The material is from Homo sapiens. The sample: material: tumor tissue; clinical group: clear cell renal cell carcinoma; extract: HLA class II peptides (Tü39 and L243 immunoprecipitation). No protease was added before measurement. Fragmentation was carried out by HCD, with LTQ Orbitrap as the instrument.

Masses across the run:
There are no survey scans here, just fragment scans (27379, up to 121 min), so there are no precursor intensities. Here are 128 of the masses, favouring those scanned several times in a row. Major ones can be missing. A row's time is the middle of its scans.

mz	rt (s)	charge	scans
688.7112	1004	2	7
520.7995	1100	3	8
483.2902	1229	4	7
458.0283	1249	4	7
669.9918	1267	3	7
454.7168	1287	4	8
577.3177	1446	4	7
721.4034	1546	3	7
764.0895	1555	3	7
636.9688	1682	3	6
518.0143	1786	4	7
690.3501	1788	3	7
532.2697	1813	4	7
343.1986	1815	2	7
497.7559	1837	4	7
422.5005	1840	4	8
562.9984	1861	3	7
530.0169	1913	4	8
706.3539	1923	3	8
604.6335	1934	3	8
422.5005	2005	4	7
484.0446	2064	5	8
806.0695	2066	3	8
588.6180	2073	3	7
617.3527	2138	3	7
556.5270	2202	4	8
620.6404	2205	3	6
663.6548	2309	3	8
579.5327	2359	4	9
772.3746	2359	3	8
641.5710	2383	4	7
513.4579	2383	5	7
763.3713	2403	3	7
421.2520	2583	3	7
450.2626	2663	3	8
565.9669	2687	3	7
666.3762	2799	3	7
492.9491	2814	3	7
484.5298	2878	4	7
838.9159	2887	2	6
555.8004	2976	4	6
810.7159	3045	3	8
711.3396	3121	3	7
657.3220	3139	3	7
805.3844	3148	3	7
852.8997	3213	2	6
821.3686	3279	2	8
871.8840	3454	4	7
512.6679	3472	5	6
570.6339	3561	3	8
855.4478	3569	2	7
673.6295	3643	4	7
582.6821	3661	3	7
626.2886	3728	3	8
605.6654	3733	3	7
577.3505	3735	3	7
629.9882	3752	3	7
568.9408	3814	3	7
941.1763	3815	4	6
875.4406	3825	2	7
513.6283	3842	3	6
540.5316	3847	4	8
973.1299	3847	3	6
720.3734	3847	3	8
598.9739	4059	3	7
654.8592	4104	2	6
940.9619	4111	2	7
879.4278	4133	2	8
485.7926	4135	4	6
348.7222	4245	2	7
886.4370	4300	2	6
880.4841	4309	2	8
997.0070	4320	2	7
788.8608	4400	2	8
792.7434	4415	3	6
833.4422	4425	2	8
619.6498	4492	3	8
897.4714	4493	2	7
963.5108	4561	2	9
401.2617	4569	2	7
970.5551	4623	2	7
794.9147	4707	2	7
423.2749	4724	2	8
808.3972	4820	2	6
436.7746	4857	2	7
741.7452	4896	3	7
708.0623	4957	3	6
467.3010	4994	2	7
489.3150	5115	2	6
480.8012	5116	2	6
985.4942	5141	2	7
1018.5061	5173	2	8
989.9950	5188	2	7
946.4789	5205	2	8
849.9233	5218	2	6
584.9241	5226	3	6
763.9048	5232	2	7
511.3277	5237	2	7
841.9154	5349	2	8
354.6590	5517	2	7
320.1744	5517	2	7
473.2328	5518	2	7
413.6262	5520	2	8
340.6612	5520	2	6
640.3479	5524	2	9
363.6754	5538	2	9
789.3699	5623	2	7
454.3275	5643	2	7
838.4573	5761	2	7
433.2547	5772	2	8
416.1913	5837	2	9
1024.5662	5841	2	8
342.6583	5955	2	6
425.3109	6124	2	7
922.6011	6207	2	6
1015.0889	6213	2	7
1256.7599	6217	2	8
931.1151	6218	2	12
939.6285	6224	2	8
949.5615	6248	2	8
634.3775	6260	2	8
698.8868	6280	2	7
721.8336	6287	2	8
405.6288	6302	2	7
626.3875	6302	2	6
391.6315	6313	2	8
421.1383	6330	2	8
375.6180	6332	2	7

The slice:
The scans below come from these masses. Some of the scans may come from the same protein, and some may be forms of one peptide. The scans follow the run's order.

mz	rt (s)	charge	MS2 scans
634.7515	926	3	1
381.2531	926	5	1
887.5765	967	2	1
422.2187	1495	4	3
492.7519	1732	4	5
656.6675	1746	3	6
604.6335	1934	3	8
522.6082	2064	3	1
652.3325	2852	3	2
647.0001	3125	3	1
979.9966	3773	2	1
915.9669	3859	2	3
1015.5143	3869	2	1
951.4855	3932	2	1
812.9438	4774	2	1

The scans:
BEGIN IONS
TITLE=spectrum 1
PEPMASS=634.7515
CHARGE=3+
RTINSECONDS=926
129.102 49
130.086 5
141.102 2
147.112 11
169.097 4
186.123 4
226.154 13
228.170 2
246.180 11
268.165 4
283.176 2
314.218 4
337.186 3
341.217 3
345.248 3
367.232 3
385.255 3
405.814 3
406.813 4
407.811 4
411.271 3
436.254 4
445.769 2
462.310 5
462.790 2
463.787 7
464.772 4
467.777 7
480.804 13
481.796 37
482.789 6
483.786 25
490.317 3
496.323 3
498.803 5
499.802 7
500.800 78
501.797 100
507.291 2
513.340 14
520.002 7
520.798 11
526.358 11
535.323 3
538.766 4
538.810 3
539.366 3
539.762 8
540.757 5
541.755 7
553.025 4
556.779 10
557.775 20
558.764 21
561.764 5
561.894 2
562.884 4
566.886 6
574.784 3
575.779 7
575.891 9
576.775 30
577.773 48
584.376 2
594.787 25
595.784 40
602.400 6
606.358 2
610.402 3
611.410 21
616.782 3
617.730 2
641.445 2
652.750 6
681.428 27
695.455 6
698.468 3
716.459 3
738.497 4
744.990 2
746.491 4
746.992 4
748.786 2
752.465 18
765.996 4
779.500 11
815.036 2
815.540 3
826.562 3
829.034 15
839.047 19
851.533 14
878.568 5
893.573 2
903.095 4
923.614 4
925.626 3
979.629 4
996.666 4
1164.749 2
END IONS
Fragment annotation:
147.11  y1+ +K
246.18  y2+ +V
345.25  y3+ +V
513.34  y5+ +PA
584.38  y6+ +A
681.43  y7+ +P
341.22  y7++
752.47  y8+ +A
851.53  y9+ +V
979.63  y10+ +K
490.32  y10++
1164.75  y12+ +GK
746.49  y15++ +KAK
839.05  y17++ +GK
903.10  y18++ +K
226.15  b2+ +PK
283.18  b3+ +G
411.27  b4+ +K
539.37  b5+ +K
610.40  b6+ +A
738.50  b7+ +K
923.61  b9+ +GK
462.31  b9++
526.36  b10++ +K
575.89  b11++ +V
611.41  b12++ +A
695.46  b14++ +PA
779.50  b16++ +PA
829.03  b17++ +V
878.57  b18++ +V
129.10  y1-H2O+
130.09  y1-NH3+
228.17  y2-H2O+
566.89  b11-H2O++
602.40  b12-H2O++
268.17  internal VAP
314.22  internal KGK
337.19  internal APAP
367.23  internal PAVV
385.26  internal GKKA
436.25  internal PAPAV
535.32  internal PAPAVV
746.99  y15++ isotope
Top hit: PKGKKAKGKKVAPAPAVVK
Certainty: 99%
Protein: Large ribosomal subunit protein eL8 (RPL7A, P62424)

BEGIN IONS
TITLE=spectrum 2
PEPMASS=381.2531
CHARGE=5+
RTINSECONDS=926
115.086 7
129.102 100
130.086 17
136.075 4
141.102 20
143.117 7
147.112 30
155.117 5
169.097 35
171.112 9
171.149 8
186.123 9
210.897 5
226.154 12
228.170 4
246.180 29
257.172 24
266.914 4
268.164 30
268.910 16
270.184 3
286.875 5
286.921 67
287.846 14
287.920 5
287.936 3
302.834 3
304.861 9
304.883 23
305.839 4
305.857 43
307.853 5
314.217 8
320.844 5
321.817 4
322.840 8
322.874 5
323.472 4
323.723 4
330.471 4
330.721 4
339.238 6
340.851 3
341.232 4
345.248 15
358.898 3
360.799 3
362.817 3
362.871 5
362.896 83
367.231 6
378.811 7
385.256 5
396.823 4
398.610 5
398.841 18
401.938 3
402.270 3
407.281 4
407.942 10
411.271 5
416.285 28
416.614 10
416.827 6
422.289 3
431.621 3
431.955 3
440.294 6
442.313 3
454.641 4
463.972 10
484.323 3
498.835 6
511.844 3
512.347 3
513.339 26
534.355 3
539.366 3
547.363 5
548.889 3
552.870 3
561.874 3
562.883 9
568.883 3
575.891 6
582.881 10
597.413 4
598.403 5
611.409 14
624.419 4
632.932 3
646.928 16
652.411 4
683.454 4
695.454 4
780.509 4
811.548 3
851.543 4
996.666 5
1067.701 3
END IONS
Same neutral mass as scan 1, in a different charge state and at about the same time. The peaks in common include that scan's b5+, b11++, b12++, b14++, y1+, y2+, y3+ and y5+.
Fragment annotation:
147.11  y1+ +K
246.18  y2+ +V
345.25  y3+ +V
416.29  y4+ +A
513.34  y5+ +P
257.17  y5++
646.93  y13++
431.62  y13+++
226.15  b2+ +PK
411.27  b4+ +GK
539.37  b5+ +K
270.18  b5++
575.89  b11++
611.41  b12++ +A
407.94  b12+++
440.29  b13+++ +P
695.45  b14++ +A
463.97  b14+++
129.10  y1-H2O+
130.09  y1-NH3+
228.17  y2-H2O+
268.16  internal VAP
314.22  internal KGK
367.23  internal PAVV
385.26  internal GKKA
442.31  internal KGKK
431.96  y13+++ isotope
Top hit: PKGKKAKGKKVAPAPAVVK
Certainty: 99%
Protein: Large ribosomal subunit protein eL8 (RPL7A, P62424)

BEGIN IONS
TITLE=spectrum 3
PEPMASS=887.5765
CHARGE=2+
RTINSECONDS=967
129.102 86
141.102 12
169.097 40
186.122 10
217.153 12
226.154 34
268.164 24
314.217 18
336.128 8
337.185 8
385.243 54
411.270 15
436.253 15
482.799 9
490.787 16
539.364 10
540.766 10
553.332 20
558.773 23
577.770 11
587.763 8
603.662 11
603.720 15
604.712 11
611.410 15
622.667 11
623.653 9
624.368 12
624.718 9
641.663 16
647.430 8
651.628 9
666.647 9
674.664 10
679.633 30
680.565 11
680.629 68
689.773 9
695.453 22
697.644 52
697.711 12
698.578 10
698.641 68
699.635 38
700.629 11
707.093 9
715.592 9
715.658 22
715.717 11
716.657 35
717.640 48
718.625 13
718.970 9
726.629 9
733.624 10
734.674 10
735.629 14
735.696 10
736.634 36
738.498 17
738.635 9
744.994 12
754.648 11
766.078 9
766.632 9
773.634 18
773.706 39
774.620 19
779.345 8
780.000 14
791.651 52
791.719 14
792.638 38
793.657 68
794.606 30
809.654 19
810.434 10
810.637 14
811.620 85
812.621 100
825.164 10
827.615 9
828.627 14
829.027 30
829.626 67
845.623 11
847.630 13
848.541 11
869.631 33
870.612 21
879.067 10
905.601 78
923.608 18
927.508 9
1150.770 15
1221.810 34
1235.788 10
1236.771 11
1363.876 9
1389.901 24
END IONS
Compared with scan 2, this peptide measures about 128.09 Da lighter. Recurring here: scan 2's b2+, b4+, b5+, b12++ and b14++. Shifted by that mass: that scan's y3+ to 217.15 (y2+ here), y5+ to 385.24 (y4+ here).
Fragment annotation:
217.15  y2+ +VV
385.24  y4+ +PA
553.33  y6+ +PA
624.37  y7+ +A
1235.79  y13+
1363.88  y14+ +K
226.15  b2+ +PK
411.27  b4+ +GK
539.36  b5+ +K
738.50  b7+ +AK
923.61  b9+ +GK
1150.77  b11+ +KV
1221.81  b12+ +A
611.41  b12++
1389.90  b14+ +PA
695.45  b14++
829.03  b17++ +PAV
905.60  b9-H2O+
Top hit: PKGKKAKGKKVAPAPAVV
Certainty: 99%
Protein: Large ribosomal subunit protein eL8 (RPL7A, P62424)

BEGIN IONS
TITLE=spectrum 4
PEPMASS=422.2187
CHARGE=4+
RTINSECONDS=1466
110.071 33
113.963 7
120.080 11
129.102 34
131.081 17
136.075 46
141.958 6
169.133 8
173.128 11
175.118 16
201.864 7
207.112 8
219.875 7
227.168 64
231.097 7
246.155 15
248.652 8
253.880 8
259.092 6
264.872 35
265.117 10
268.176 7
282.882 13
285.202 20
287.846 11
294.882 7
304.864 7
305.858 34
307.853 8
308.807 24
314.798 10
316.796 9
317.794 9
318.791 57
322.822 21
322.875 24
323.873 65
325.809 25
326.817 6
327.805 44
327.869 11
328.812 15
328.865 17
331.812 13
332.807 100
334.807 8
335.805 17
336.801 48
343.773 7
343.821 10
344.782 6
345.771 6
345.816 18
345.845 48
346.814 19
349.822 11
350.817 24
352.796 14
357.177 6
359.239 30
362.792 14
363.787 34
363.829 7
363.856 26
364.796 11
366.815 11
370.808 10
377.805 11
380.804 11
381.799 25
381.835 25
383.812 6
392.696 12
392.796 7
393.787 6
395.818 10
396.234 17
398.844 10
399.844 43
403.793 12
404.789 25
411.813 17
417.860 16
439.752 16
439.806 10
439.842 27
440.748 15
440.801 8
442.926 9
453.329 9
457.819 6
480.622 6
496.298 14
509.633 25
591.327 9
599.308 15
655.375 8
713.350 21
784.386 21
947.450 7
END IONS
Fragment annotation:
175.12  y1+ +R
246.16  y2+ +A
359.24  y3+ +L
496.30  y4+ +H
248.65  y4++
599.31  y5+ +C
713.35  y6+ +N
357.18  y6++
784.39  y7+ +A
392.70  y7++
947.45  y8+ +Y
285.20  b2+ +RK
268.18  b2-NH3+
110.07  imm(H)
136.08  imm(Y)
Top hit: RKPVEEYANCHLAR
Certainty: 99%
Protein: Serotransferrin (TF, P02787)

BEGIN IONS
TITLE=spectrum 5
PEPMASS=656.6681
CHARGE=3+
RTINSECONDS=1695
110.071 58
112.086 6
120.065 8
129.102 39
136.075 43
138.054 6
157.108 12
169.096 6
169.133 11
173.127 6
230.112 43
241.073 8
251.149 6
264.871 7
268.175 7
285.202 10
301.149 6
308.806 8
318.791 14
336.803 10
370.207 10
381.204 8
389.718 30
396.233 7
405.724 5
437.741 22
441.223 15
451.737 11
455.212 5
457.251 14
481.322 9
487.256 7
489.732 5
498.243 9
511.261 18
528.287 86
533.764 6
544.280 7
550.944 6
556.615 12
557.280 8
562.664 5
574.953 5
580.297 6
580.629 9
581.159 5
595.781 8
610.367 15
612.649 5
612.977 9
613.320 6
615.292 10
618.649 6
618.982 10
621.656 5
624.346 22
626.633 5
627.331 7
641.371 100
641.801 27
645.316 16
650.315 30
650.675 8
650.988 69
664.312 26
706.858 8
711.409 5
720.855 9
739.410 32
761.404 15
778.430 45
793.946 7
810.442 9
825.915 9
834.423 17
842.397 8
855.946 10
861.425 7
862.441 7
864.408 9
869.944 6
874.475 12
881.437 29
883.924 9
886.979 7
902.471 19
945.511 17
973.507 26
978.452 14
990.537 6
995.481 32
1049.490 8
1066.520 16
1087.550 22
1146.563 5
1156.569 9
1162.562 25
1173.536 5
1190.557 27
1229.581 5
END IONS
Relative to scan 4, this peptide measures about 282.14 Da heavier. Shared peaks include scan 4's b2+. Shifted by that mass, divided by the ion's charge: that scan's y1+ to 457.25 (y4+ here), y2+ to 528.29 (y5+ here), y3+ to 641.37 (y6+ here), y4+ to 778.43 (y7+ here), y4++ to 389.72 (y7++ here).
Fragment annotation:
230.11  y2+ +PN
301.15  y3+ +A
457.25  y4+ +R
528.29  y5+ +A
641.37  y6+ +L
778.43  y7+ +H
389.72  y7++
881.44  y8+ +C
441.22  y8++
995.48  y9+ +N
498.24  y9++
1066.52  y10+ +A
533.76  y10++
1229.58  y11+ +Y
615.29  y11++
842.40  y15++
285.20  b2+ +RK
481.32  b4+ +PV
610.37  b5+ +E
739.41  b6+ +E
370.21  b6++
902.47  b7+ +Y
451.74  b7++
973.51  b8+ +A
487.26  b8++
1087.55  b9+ +N
544.28  b9++
1190.56  b10+ +C
595.78  b10++
664.31  b11++ +H
720.86  b12++ +L
834.42  b14++ +AR
869.94  b15++ +A
511.26  y5-NH3+
624.35  y6-NH3+
761.40  y7-NH3+
381.20  y7-NH3++
864.41  y8-NH3+
978.45  y9-NH3+
489.73  y9-NH3++
1049.49  y10-NH3+
268.18  b2-NH3+
1173.54  b10-NH3+
825.92  b14-NH3++
861.43  b15-NH3++
711.41  a6+
874.48  a7+
945.51  a8+
1162.56  a10+
650.99  parent-NH3+++
169.10  internal AP
241.07  internal CH
251.15  internal HL
396.23  internal ARAP
455.21  internal PVEE
110.07  imm(H)
112.09  imm(R-NH3)
136.08  imm(Y)
Top hit: RKPVEEYANCHLARAPN
Certainty: 99%
Protein: Serotransferrin (TF, P02787)

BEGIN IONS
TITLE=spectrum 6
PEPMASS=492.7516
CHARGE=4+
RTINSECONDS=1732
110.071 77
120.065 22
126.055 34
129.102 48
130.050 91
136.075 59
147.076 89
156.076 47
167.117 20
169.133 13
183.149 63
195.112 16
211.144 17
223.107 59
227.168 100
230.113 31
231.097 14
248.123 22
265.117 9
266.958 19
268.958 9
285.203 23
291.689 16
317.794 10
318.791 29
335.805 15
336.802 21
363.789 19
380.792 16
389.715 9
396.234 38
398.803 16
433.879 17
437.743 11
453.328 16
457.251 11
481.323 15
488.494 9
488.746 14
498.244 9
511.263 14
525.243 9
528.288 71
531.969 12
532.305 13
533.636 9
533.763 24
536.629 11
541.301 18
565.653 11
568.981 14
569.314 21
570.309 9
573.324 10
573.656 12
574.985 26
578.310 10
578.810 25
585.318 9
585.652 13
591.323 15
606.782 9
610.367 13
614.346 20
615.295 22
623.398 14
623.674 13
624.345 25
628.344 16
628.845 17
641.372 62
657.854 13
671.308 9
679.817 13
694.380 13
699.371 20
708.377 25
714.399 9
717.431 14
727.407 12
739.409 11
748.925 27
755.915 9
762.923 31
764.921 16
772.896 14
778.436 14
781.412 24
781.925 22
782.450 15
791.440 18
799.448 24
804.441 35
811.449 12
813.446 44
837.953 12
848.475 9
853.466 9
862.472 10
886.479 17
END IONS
Same neutral mass as scan 5, at another charge. The peaks in common include scan 5's y4+, y5+, y6+, y7+, y7++, y9++, y10++ and y11++.
Fragment annotation:
230.11  y2+ +PN
457.25  y4+ +RA
528.29  y5+ +A
641.37  y6+ +L
778.44  y7+ +H
389.72  y7++
498.24  y9++ +NC
533.76  y10++ +A
615.30  y11++ +Y
679.82  y12++ +E
285.20  b2+ +RK
481.32  b4+ +PV
610.37  b5+ +E
739.41  b6+ +E
511.26  y5-NH3+
624.35  y6-NH3+
606.78  y11-NH3++
671.31  y12-NH3++
453.33  a4+
488.49  parent-NH3++++
396.23  internal ARAP
110.07  imm(H)
136.08  imm(Y)
488.75  parent-NH3++++ isotope
Top hit: RKPVEEYANCHLARAPN
Certainty: 99%
Protein: Serotransferrin (TF, P02787)

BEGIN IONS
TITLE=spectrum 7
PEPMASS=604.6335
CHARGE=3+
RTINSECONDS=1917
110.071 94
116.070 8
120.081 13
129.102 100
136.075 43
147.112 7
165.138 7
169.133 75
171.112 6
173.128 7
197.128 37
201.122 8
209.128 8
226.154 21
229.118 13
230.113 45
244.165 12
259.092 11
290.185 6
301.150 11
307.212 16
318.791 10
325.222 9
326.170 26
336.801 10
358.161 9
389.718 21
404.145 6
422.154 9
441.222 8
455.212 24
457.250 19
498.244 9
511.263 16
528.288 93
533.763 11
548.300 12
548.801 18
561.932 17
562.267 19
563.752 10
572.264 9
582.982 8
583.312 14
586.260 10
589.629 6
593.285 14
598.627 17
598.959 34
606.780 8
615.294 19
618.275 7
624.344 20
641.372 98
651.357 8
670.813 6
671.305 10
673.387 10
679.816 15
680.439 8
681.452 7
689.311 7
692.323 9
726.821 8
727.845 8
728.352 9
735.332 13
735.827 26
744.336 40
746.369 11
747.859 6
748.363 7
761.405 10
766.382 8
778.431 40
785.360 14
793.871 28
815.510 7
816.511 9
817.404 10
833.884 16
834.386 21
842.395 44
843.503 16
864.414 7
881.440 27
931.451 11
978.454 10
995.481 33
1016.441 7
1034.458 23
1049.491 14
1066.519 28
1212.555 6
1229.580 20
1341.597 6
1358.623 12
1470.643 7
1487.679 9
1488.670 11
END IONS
Relative to scan 6, this peptide measures about 156.10 Da lighter. Recurring here: that scan's y5+, y6+, y7+, y7++, y9++, y10++, y11++ and y12++. Shifted by that mass: that scan's b4+ to 325.22 (b3+ here), b6+ to 583.31 (b5+ here).
Fragment annotation:
230.11  y2+ +PN
301.15  y3+ +A
457.25  y4+ +R
528.29  y5+ +A
641.37  y6+ +L
778.43  y7+ +H
389.72  y7++
881.44  y8+ +C
441.22  y8++
995.48  y9+ +N
498.24  y9++
1066.52  y10+ +A
533.76  y10++
1229.58  y11+ +Y
615.29  y11++
1358.62  y12+ +E
679.82  y12++
1487.68  y13+ +E
744.34  y13++
793.87  y14++ +V
842.40  y15++ +P
561.93  y15+++
226.15  b2+ +KP
325.22  b3+ +V
583.31  b5+ +EE
746.37  b6+ +Y
817.40  b7+ +A
931.45  b8+ +N
1034.46  b9+ +C
586.26  b10++ +H
511.26  y5-NH3+
624.34  y6-NH3+
761.41  y7-NH3+
864.41  y8-NH3+
978.45  y9-NH3+
1049.49  y10-NH3+
1212.56  y11-NH3+
606.78  y11-NH3++
1341.60  y12-NH3+
670.81  y12-H2O++
671.31  y12-NH3++
1470.64  y13-NH3+
735.33  y13-H2O++
735.83  y13-NH3++
785.36  y14-NH3++
833.88  y15-NH3++
209.13  b2-NH3+
307.21  b3-H2O+
1016.44  b9-H2O+
747.86  b13-NH3++
598.63  parent-H2O+++
598.96  parent-NH3+++
169.13  internal PV-CO
197.13  internal PV
201.12  internal VE-CO
229.12  internal VE
259.09  internal EE
326.17  internal PVE
358.16  internal VEE
404.15  internal EEY-H2O
422.15  internal EEY
455.21  internal PVEE
618.28  internal PVEEY
689.31  internal PVEEYA
110.07  imm(H)
136.08  imm(Y)
562.27  y15+++ isotope
748.36  b13-NH3++ isotope
834.39  y15-NH3++ isotope
1488.67  y13+ isotope
Top hit: KPVEEYANCHLARAPN
Certainty: 99%
Protein: Serotransferrin (TF, P02787)

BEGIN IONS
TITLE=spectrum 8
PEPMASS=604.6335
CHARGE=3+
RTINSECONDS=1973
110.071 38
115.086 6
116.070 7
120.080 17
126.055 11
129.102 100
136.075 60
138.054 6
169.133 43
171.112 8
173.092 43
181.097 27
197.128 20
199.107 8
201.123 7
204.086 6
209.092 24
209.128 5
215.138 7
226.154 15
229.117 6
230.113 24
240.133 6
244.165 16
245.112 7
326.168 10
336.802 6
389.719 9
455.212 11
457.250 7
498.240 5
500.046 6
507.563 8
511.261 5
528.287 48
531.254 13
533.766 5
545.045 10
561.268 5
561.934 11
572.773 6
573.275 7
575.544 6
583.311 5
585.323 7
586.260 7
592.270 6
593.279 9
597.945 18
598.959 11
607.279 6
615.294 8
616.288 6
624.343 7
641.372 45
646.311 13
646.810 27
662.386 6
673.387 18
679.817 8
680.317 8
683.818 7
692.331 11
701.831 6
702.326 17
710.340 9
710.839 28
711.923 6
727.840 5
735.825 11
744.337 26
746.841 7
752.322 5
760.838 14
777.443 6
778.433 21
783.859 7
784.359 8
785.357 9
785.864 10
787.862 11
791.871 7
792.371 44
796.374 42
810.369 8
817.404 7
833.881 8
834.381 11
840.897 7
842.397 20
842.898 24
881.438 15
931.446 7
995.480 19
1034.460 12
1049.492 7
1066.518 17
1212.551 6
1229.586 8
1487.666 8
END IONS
Same precursor as scan 7. Shared peaks include that scan's y10++, y11+, y11++, y12++, y13+, y13++, y15++ and y15+++.
Fragment annotation:
230.11  y2+ +PN
457.25  y4+ +RA
528.29  y5+ +A
641.37  y6+ +L
778.43  y7+ +H
389.72  y7++
881.44  y8+ +C
995.48  y9+ +N
498.24  y9++
1066.52  y10+ +A
533.77  y10++
1229.59  y11+ +Y
615.29  y11++
679.82  y12++ +E
1487.67  y13+ +E
744.34  y13++
842.40  y15++ +PV
561.93  y15+++
226.15  b2+ +KP
583.31  b5+ +VEE
817.40  b7+ +YA
931.45  b8+ +N
1034.46  b9+ +C
586.26  b10++ +H
511.26  y5-NH3+
624.34  y6-NH3+
1049.49  y10-NH3+
1212.55  y11-NH3+
735.83  y13-NH3++
785.36  y14-NH3++
833.88  y15-NH3++
209.13  b2-NH3+
598.96  parent-NH3+++
326.17  internal PVE
455.21  internal PVEE
110.07  imm(H)
136.08  imm(Y)
680.32  y12++ isotope
785.86  y14-NH3++ isotope
834.38  y15-NH3++ isotope
842.90  y15++ isotope
Top hit: KPVEEYANCHLARAPN
Certainty: 99%
Protein: Serotransferrin (TF, P02787)

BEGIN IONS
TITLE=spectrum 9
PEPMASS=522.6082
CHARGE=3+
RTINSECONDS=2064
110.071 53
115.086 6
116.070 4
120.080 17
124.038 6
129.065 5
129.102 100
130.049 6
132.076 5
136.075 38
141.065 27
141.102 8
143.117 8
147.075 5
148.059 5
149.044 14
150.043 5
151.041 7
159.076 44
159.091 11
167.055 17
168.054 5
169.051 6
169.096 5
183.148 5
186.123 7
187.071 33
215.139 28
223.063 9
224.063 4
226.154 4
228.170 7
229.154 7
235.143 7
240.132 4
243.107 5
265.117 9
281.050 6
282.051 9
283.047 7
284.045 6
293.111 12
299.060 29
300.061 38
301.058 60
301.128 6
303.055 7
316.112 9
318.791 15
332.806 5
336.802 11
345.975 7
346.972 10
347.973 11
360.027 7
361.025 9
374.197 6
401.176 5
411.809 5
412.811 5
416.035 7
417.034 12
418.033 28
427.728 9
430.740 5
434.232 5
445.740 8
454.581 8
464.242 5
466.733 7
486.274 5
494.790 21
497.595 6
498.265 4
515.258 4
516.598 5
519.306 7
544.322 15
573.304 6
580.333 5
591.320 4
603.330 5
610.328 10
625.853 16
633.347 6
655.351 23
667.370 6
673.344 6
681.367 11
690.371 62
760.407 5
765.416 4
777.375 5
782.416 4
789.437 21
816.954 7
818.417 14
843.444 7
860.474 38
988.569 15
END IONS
Fragment annotation:
519.31  y4+
633.35  y5+ +N
690.37  y6+ +G
789.44  y7+ +V
860.47  y8+ +A
430.74  y8++
988.57  y9+ +K
494.79  y9++
544.32  y10++ +V
625.85  y11++ +Y
187.07  b2+ +GE
316.11  b3+ +E
777.38  b7+
673.34  y6-NH3+
843.44  y8-NH3+
486.27  y9-NH3++
681.37  y12-H2O++
159.08  a2+
516.60  parent-H2O+++
136.08  imm(Y)
Top hit: GEEYVKAVGNLRKC
Certainty: 99%
Protein: Serotransferrin (TF, P02787)

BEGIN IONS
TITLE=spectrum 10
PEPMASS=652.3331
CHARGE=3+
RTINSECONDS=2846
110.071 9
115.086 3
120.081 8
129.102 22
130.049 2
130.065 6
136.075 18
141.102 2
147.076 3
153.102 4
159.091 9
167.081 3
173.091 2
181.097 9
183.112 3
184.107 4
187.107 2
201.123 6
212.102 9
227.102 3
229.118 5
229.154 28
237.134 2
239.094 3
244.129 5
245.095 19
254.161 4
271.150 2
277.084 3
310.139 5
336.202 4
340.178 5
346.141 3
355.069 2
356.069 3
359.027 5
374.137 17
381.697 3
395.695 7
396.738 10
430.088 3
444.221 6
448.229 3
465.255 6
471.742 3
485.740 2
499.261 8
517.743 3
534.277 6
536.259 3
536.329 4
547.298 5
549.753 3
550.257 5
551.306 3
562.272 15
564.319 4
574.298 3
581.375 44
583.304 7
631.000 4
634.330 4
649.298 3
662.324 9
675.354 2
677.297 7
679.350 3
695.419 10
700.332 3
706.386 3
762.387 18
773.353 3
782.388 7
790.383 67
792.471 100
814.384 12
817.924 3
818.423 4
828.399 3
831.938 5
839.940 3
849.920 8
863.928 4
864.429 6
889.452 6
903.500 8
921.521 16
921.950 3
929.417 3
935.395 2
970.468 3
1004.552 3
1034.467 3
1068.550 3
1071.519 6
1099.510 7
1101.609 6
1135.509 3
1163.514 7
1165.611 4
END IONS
Fragment annotation:
229.15  y2+ +PL
581.38  y5+ +PRV
695.42  y6+ +N
792.47  y7+ +P
396.74  y7++
921.52  y8+ +E
1068.55  y9+ +M(+15.99)
1165.61  y10+ +P
583.30  y10++
229.12  b2+ +LD
499.26  b4+ +NR
662.32  b5+ +Y
790.38  b6+ +Q
395.70  b6++
444.22  b7++ +P
1034.47  b8+ +M(+15.99)
517.74  b8++
1163.51  b9+ +E
814.38  b13++
903.50  y8-H2O+
1004.55  y9-CH4SO+
1101.61  y10-CH4SO+
551.31  y10-CH4SO++
574.30  y10-H2O++
773.35  b6-NH3+
970.47  b8-CH4SO+
1099.51  b9-CH4SO+
201.12  a2+
634.33  a5+
762.39  a6+
631.00  parent-CH4SO+++
184.11  internal PN-CO
212.10  internal PN
227.10  internal EP
245.10  internal PM(+15.99)
254.16  internal PR
271.15  internal NR
277.08  internal M(+15.99)E
374.14  internal PM(+15.99)E
448.23  internal RYQ
465.26  internal PNPR
562.27  internal NRYQ
136.08  imm(Y)
Top hit: LDNRYQPM(+15.99)EPNPRVPL
Certainty: 99%
Protein: Myeloperoxidase (MPO, P05164)

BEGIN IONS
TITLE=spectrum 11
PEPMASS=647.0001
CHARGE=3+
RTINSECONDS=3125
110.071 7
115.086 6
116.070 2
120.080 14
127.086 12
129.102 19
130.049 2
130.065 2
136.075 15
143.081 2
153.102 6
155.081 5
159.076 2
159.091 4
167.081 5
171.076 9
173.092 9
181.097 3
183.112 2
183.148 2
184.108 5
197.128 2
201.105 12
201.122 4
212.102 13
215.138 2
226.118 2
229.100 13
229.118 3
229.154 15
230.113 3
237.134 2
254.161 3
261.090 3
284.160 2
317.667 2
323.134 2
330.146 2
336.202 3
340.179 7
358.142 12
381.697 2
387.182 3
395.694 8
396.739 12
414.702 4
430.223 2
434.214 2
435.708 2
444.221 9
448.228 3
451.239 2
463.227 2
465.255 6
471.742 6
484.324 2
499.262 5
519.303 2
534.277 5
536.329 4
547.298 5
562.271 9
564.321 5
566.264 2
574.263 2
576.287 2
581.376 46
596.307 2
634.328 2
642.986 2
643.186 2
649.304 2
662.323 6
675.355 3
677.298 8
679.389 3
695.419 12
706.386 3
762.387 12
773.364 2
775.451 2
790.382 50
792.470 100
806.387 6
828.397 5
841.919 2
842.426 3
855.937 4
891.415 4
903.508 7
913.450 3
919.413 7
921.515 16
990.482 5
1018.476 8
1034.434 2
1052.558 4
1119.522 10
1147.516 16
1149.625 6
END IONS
Against scan 10, the neutral mass is about 16.00 Da lighter. Shared peaks include scan 10's b6++, b7++, y2+, y5+, y6+, y7+, y7++ and y8+. Shifted by that mass, divided by the ion's charge: that scan's b8+ to 1018.48, b9+ to 1147.52, b13++ to 806.39, y9+ to 1052.56.
Fragment annotation:
229.15  y2+ +PL
484.32  y4+ +RV
581.38  y5+ +P
695.42  y6+ +N
792.47  y7+ +P
396.74  y7++
921.52  y8+ +E
1052.56  y9+ +M
913.45  y15++
229.12  b2+ +LD
499.26  b4+ +NR
662.32  b5+ +Y
790.38  b6+ +Q
395.69  b6++
444.22  b7++ +P
1018.48  b8+ +M
1147.52  b9+ +E
574.26  b9++
806.39  b13++
775.45  y7-NH3+
903.51  y8-H2O+
387.18  b6-NH3++
435.71  b7-NH3++
201.12  a2+
634.33  a5+
762.39  a6+
990.48  a8+
1119.52  a9+
184.11  internal PN-CO
197.13  internal VP
201.11  internal PM-CO
212.10  internal PN
226.12  internal QP
229.10  internal PM
254.16  internal PR
261.09  internal ME
358.14  internal PME
434.21  internal NRY
448.23  internal RYQ
465.26  internal PNPR
562.27  internal NRYQ
564.32  internal PNPRV
136.08  imm(Y)
Top hit: LDNRYQPMEPNPRVPL
Certainty: 99%
Protein: Myeloperoxidase (MPO, P05164)

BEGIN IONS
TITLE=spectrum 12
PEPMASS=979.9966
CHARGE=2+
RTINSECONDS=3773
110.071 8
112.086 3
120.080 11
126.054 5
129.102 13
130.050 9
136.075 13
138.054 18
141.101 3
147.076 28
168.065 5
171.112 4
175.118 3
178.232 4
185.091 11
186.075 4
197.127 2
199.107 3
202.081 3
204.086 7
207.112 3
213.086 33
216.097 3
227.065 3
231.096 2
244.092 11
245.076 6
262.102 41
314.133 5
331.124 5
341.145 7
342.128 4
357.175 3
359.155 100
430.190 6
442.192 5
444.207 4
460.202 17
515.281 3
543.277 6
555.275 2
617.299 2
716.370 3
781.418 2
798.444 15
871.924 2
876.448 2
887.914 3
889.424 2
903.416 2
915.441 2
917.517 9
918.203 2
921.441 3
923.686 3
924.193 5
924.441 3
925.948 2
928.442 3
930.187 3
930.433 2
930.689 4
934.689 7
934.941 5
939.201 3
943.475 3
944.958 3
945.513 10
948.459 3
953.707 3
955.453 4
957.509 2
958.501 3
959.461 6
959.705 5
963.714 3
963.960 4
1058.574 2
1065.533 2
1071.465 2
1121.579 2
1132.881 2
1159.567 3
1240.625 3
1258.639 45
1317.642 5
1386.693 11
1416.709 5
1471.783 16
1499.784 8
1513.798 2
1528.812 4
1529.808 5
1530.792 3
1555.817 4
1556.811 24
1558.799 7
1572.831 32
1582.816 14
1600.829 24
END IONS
Fragment annotation:
147.08  y1+ +Q
262.10  y2+ +D
359.16  y3+ +P
460.20  y4+ +T
1317.64  y11+
1416.71  y12+ +V
430.19  b4+
543.28  b5+ +I
798.44  b7+ +VR
945.51  b8+ +F
1258.64  b11+ +PTD
1386.69  b12+ +Q
1499.78  b13+ +L
1600.83  b14+ +T
130.05  y1-NH3+
244.09  y2-H2O+
245.08  y2-NH3+
341.15  y3-H2O+
342.13  y3-NH3+
442.19  y4-H2O+
555.28  y5-H2O+
781.42  b7-NH3+
1240.63  b11-H2O+
1582.82  b14-H2O+
515.28  a5+
917.52  a8+
1471.78  a13+
1572.83  a14+
171.11  internal PT-CO
185.09  internal PD-CO
199.11  internal PT
202.08  internal SN
213.09  internal PD
314.13  internal PTD
331.12  internal SNE
357.18  internal NEI
444.21  internal SNEI
112.09  imm(R-NH3)
120.08  imm(F)
Top hit: VSNEIVRFPTDQLTPDQ
Certainty: 99%
Protein: Myeloperoxidase (MPO, P05164)

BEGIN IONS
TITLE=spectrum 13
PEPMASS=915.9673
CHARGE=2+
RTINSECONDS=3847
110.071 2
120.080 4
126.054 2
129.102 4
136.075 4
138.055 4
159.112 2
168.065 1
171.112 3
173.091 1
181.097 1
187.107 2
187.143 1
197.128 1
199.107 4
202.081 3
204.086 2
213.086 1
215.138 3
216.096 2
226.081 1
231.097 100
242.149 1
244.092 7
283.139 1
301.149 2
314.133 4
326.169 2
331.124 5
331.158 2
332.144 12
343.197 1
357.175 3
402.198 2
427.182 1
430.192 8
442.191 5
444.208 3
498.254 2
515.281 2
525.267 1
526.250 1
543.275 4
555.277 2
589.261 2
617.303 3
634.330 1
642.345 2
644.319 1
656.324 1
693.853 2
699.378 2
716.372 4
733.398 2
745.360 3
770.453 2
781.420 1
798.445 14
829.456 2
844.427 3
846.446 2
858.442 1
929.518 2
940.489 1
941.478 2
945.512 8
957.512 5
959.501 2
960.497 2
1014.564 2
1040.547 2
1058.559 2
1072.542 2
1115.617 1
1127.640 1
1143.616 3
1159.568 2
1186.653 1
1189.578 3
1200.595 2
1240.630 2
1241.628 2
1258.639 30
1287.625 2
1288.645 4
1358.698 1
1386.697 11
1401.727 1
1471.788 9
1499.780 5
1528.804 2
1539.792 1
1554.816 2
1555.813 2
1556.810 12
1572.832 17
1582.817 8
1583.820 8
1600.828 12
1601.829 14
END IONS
Compared with scan 12, the neutral mass is about 128.06 Da lighter. Shared peaks include that scan's b4+, b5+, b7+, b8+, b11+, b12+, b13+ and b14+. Moved by the same mass: that scan's y3+ to 231.10 (y2+ here), y4+ to 332.14 (y3+ here), y11+ to 1189.58 (y10+ here), y12+ to 1288.65 (y11+ here).
Fragment annotation:
231.10  y2+ +PD
332.14  y3+ +T
1189.58  y10+
1288.65  y11+ +V
1401.73  y12+ +I
187.11  b2+ +VS
301.15  b3+ +N
430.19  b4+ +E
543.28  b5+ +I
642.35  b6+ +V
798.45  b7+ +R
945.51  b8+ +F
1143.62  b10+ +PT
1258.64  b11+ +D
1386.70  b12+ +Q
693.85  b12++
1499.78  b13+ +L
1600.83  b14+ +T
213.09  y2-H2O+
314.13  y3-H2O+
555.28  y5-H2O+
283.14  b3-H2O+
525.27  b5-H2O+
526.25  b5-NH3+
781.42  b7-NH3+
1240.63  b11-H2O+
1582.82  b14-H2O+
159.11  a2+
402.20  a4+
515.28  a5+
770.45  a7+
1115.62  a10+
1358.70  a12+
1471.79  a13+
1572.83  a14+
171.11  internal PT-CO
181.10  internal PT-H2O
187.14  internal LT-CO
197.13  internal LT-H2O
199.11  internal PT
202.08  internal SN
215.14  internal LT
216.10  internal NE-CO
226.08  internal NE-H2O
242.15  internal QL
244.09  internal NE
331.12  internal SNE
343.20  internal QLT
357.18  internal NEI
442.19  internal PTDQ
444.21  internal SNEI
656.32  internal PTDQLT
120.08  imm(F)
1241.63  b11-H2O+ isotope
1583.82  b14-H2O+ isotope
1601.83  b14+ isotope
Top hit: VSNEIVRFPTDQLTPD
Certainty: 99%
Protein: Myeloperoxidase (MPO, P05164)

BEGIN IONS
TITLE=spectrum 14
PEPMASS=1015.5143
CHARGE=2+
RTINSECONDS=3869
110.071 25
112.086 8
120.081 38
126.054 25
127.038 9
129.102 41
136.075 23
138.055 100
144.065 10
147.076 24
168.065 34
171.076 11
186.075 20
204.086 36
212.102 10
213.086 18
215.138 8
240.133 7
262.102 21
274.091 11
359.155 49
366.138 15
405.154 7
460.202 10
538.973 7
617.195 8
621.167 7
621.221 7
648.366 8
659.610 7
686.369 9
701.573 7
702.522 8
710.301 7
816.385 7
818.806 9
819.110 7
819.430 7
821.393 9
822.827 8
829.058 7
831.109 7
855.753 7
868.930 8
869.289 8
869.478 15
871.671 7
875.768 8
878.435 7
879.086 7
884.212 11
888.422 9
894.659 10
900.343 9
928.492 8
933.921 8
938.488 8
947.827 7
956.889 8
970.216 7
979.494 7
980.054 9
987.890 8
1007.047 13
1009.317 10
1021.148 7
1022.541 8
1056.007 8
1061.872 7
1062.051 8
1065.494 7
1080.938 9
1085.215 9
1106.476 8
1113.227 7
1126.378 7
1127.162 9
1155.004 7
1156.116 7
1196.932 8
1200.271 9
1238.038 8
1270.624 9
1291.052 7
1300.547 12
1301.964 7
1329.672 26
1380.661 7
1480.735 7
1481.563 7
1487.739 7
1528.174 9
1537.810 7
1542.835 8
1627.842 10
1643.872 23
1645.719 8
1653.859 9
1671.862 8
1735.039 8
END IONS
Against scan 12, this peptide measures about 71.04 Da heavier. Recurring here: scan 12's y1+, y2+, y3+ and y4+. Moved by the same mass: scan 12's b7+ to 869.48 (b8+ here), b11+ to 1329.67 (b12+ here), b14+ to 1671.86 (b15+ here).
Fragment annotation:
147.08  y1+ +Q
262.10  y2+ +D
359.16  y3+ +P
460.20  y4+ +T
869.48  b8+
1329.67  b12+
1671.86  b15+ +QLT
878.44  y15-NH3++
240.13  b3-H2O+
1653.86  b15-H2O+
1643.87  a15+
112.09  imm(R-NH3)
120.08  imm(F)
Top hit: AVSNEIVRFPTDQLTPDQ
Certainty: 90%
Protein: Myeloperoxidase (MPO, P05164)

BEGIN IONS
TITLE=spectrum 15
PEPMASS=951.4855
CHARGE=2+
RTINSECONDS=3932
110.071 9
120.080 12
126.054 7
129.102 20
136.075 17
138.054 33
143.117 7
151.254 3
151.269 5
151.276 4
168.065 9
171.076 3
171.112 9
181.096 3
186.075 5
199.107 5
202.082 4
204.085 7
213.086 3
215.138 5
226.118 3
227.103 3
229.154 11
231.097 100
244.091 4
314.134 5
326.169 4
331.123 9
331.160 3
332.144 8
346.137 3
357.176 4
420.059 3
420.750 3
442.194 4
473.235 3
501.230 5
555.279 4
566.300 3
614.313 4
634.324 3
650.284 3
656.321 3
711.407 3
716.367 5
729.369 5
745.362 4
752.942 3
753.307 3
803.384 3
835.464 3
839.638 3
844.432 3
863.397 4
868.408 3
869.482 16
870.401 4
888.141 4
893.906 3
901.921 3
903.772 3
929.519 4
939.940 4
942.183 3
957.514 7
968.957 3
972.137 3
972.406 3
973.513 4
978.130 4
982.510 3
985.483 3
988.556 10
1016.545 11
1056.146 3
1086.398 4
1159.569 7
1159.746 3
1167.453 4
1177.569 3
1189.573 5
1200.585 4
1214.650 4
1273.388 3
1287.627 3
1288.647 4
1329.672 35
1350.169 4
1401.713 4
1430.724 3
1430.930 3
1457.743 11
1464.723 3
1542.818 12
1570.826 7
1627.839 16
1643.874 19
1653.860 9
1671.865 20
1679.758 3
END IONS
Against scan 13, this peptide measures about 71.04 Da heavier. The peaks in common include that scan's y2+, y3+, y10+ and y11+. Moved by the same mass: scan 13's b4+ to 501.23 (b5+ here), b5+ to 614.31 (b6+ here), b7+ to 869.48 (b8+ here), b8+ to 1016.55 (b9+ here), b10+ to 1214.65 (b11+ here).
Fragment annotation:
231.10  y2+ +PD
332.14  y3+ +T
1189.57  y10+
1288.65  y11+ +V
171.11  b2+ +AV
501.23  b5+ +SNE
614.31  b6+ +I
869.48  b8+ +VR
1016.55  b9+ +F
1214.65  b11+ +PT
1329.67  b12+ +D
1457.74  b13+ +Q
729.37  b13++
1570.83  b14+ +L
1671.87  b15+ +T
213.09  y2-H2O+
314.13  y3-H2O+
555.28  y5-H2O+
868.41  y8-H2O+
1653.86  b15-H2O+
143.12  a2+
473.24  a5+
988.56  a9+
1542.82  a14+
1643.87  a15+
181.10  internal PT-H2O
199.11  internal PT
202.08  internal SN
215.14  internal LT
244.09  internal NE
331.12  internal SNE
357.18  internal NEI
442.19  internal PTDQ
656.32  internal PTDQLT
120.08  imm(F)
Top hit: AVSNEIVRFPTDQLTPD
Certainty: 99%
Protein: Myeloperoxidase (MPO, P05164)

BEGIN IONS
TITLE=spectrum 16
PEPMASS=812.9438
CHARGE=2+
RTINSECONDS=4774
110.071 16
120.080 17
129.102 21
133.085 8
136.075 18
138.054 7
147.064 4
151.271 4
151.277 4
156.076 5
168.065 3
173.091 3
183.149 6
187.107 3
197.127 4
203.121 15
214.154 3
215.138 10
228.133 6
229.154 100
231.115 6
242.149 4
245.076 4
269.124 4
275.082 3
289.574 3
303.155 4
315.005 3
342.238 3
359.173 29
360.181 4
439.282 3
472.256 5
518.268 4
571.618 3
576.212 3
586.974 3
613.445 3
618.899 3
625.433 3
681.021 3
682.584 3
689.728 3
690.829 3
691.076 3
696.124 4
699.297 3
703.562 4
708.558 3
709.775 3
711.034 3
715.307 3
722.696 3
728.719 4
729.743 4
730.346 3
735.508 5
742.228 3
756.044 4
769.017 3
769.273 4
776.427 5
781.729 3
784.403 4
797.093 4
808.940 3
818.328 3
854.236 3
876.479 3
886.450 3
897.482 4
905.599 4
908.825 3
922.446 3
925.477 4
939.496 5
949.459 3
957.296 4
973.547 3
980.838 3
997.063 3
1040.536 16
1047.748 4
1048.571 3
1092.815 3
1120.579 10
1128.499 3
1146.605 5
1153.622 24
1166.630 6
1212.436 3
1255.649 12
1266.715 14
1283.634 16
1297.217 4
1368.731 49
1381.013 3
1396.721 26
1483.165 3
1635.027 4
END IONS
Fragment annotation:
229.15  y2+ +PL
342.24  y3+ +L
776.43  y6+ +RDY
939.50  y7+ +Y
1040.54  y8+ +T
1153.62  y9+ +I
1266.72  y10+ +I
231.12  b2+ +MV
359.17  b3+ +Q
472.26  b4+ +I
1120.58  b9+
1283.63  b10+ +Y
1396.72  b11+ +L
203.12  a2+
1255.65  a10+
1368.73  a11+
197.13  internal IT-H2O
214.15  internal QI-CO
215.14  internal IT
228.13  internal VQ
242.15  internal QI
136.08  imm(Y)
Top hit: MVQIITYRDYLPL
Certainty: 99%
Protein: Myeloperoxidase (MPO, P05164)

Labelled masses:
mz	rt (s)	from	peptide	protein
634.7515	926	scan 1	PKGKKAKGKKVAPAPAVVK	RPL7A
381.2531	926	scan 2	PKGKKAKGKKVAPAPAVVK	RPL7A
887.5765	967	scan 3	PKGKKAKGKKVAPAPAVV	RPL7A
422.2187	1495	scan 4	RKPVEEYANCHLAR	TF
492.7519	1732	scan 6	RKPVEEYANCHLARAPN	TF
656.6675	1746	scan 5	RKPVEEYANCHLARAPN	TF
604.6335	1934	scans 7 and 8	KPVEEYANCHLARAPN	TF
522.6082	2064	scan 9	GEEYVKAVGNLRKC	TF
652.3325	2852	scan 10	LDNRYQPM(+15.99)EPNPRVPL	MPO
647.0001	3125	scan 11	LDNRYQPMEPNPRVPL	MPO
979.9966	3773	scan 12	VSNEIVRFPTDQLTPDQ	MPO
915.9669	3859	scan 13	VSNEIVRFPTDQLTPD	MPO
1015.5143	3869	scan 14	AVSNEIVRFPTDQLTPDQ	MPO
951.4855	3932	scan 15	AVSNEIVRFPTDQLTPD	MPO
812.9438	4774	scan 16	MVQIITYRDYLPL	MPO

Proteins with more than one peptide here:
- Scans 1, 2 and 3: 2 peptides of Large ribosomal subunit protein eL8 (RPL7A, P62424). These scans cover residues 2-20 of its 266 residues.
- Scans 4, 5, 6, 7, 8 and 9: 4 peptides of Serotransferrin (TF, P02787). These scans cover residues 587-603 and 671-684 of its 698 residues.
- Scans 10, 11, 12, 13, 14, 15 and 16: 6 peptides of Myeloperoxidase (MPO, P05164). These scans cover residues 229-246, 453-465 and 512-527 of its 745 residues.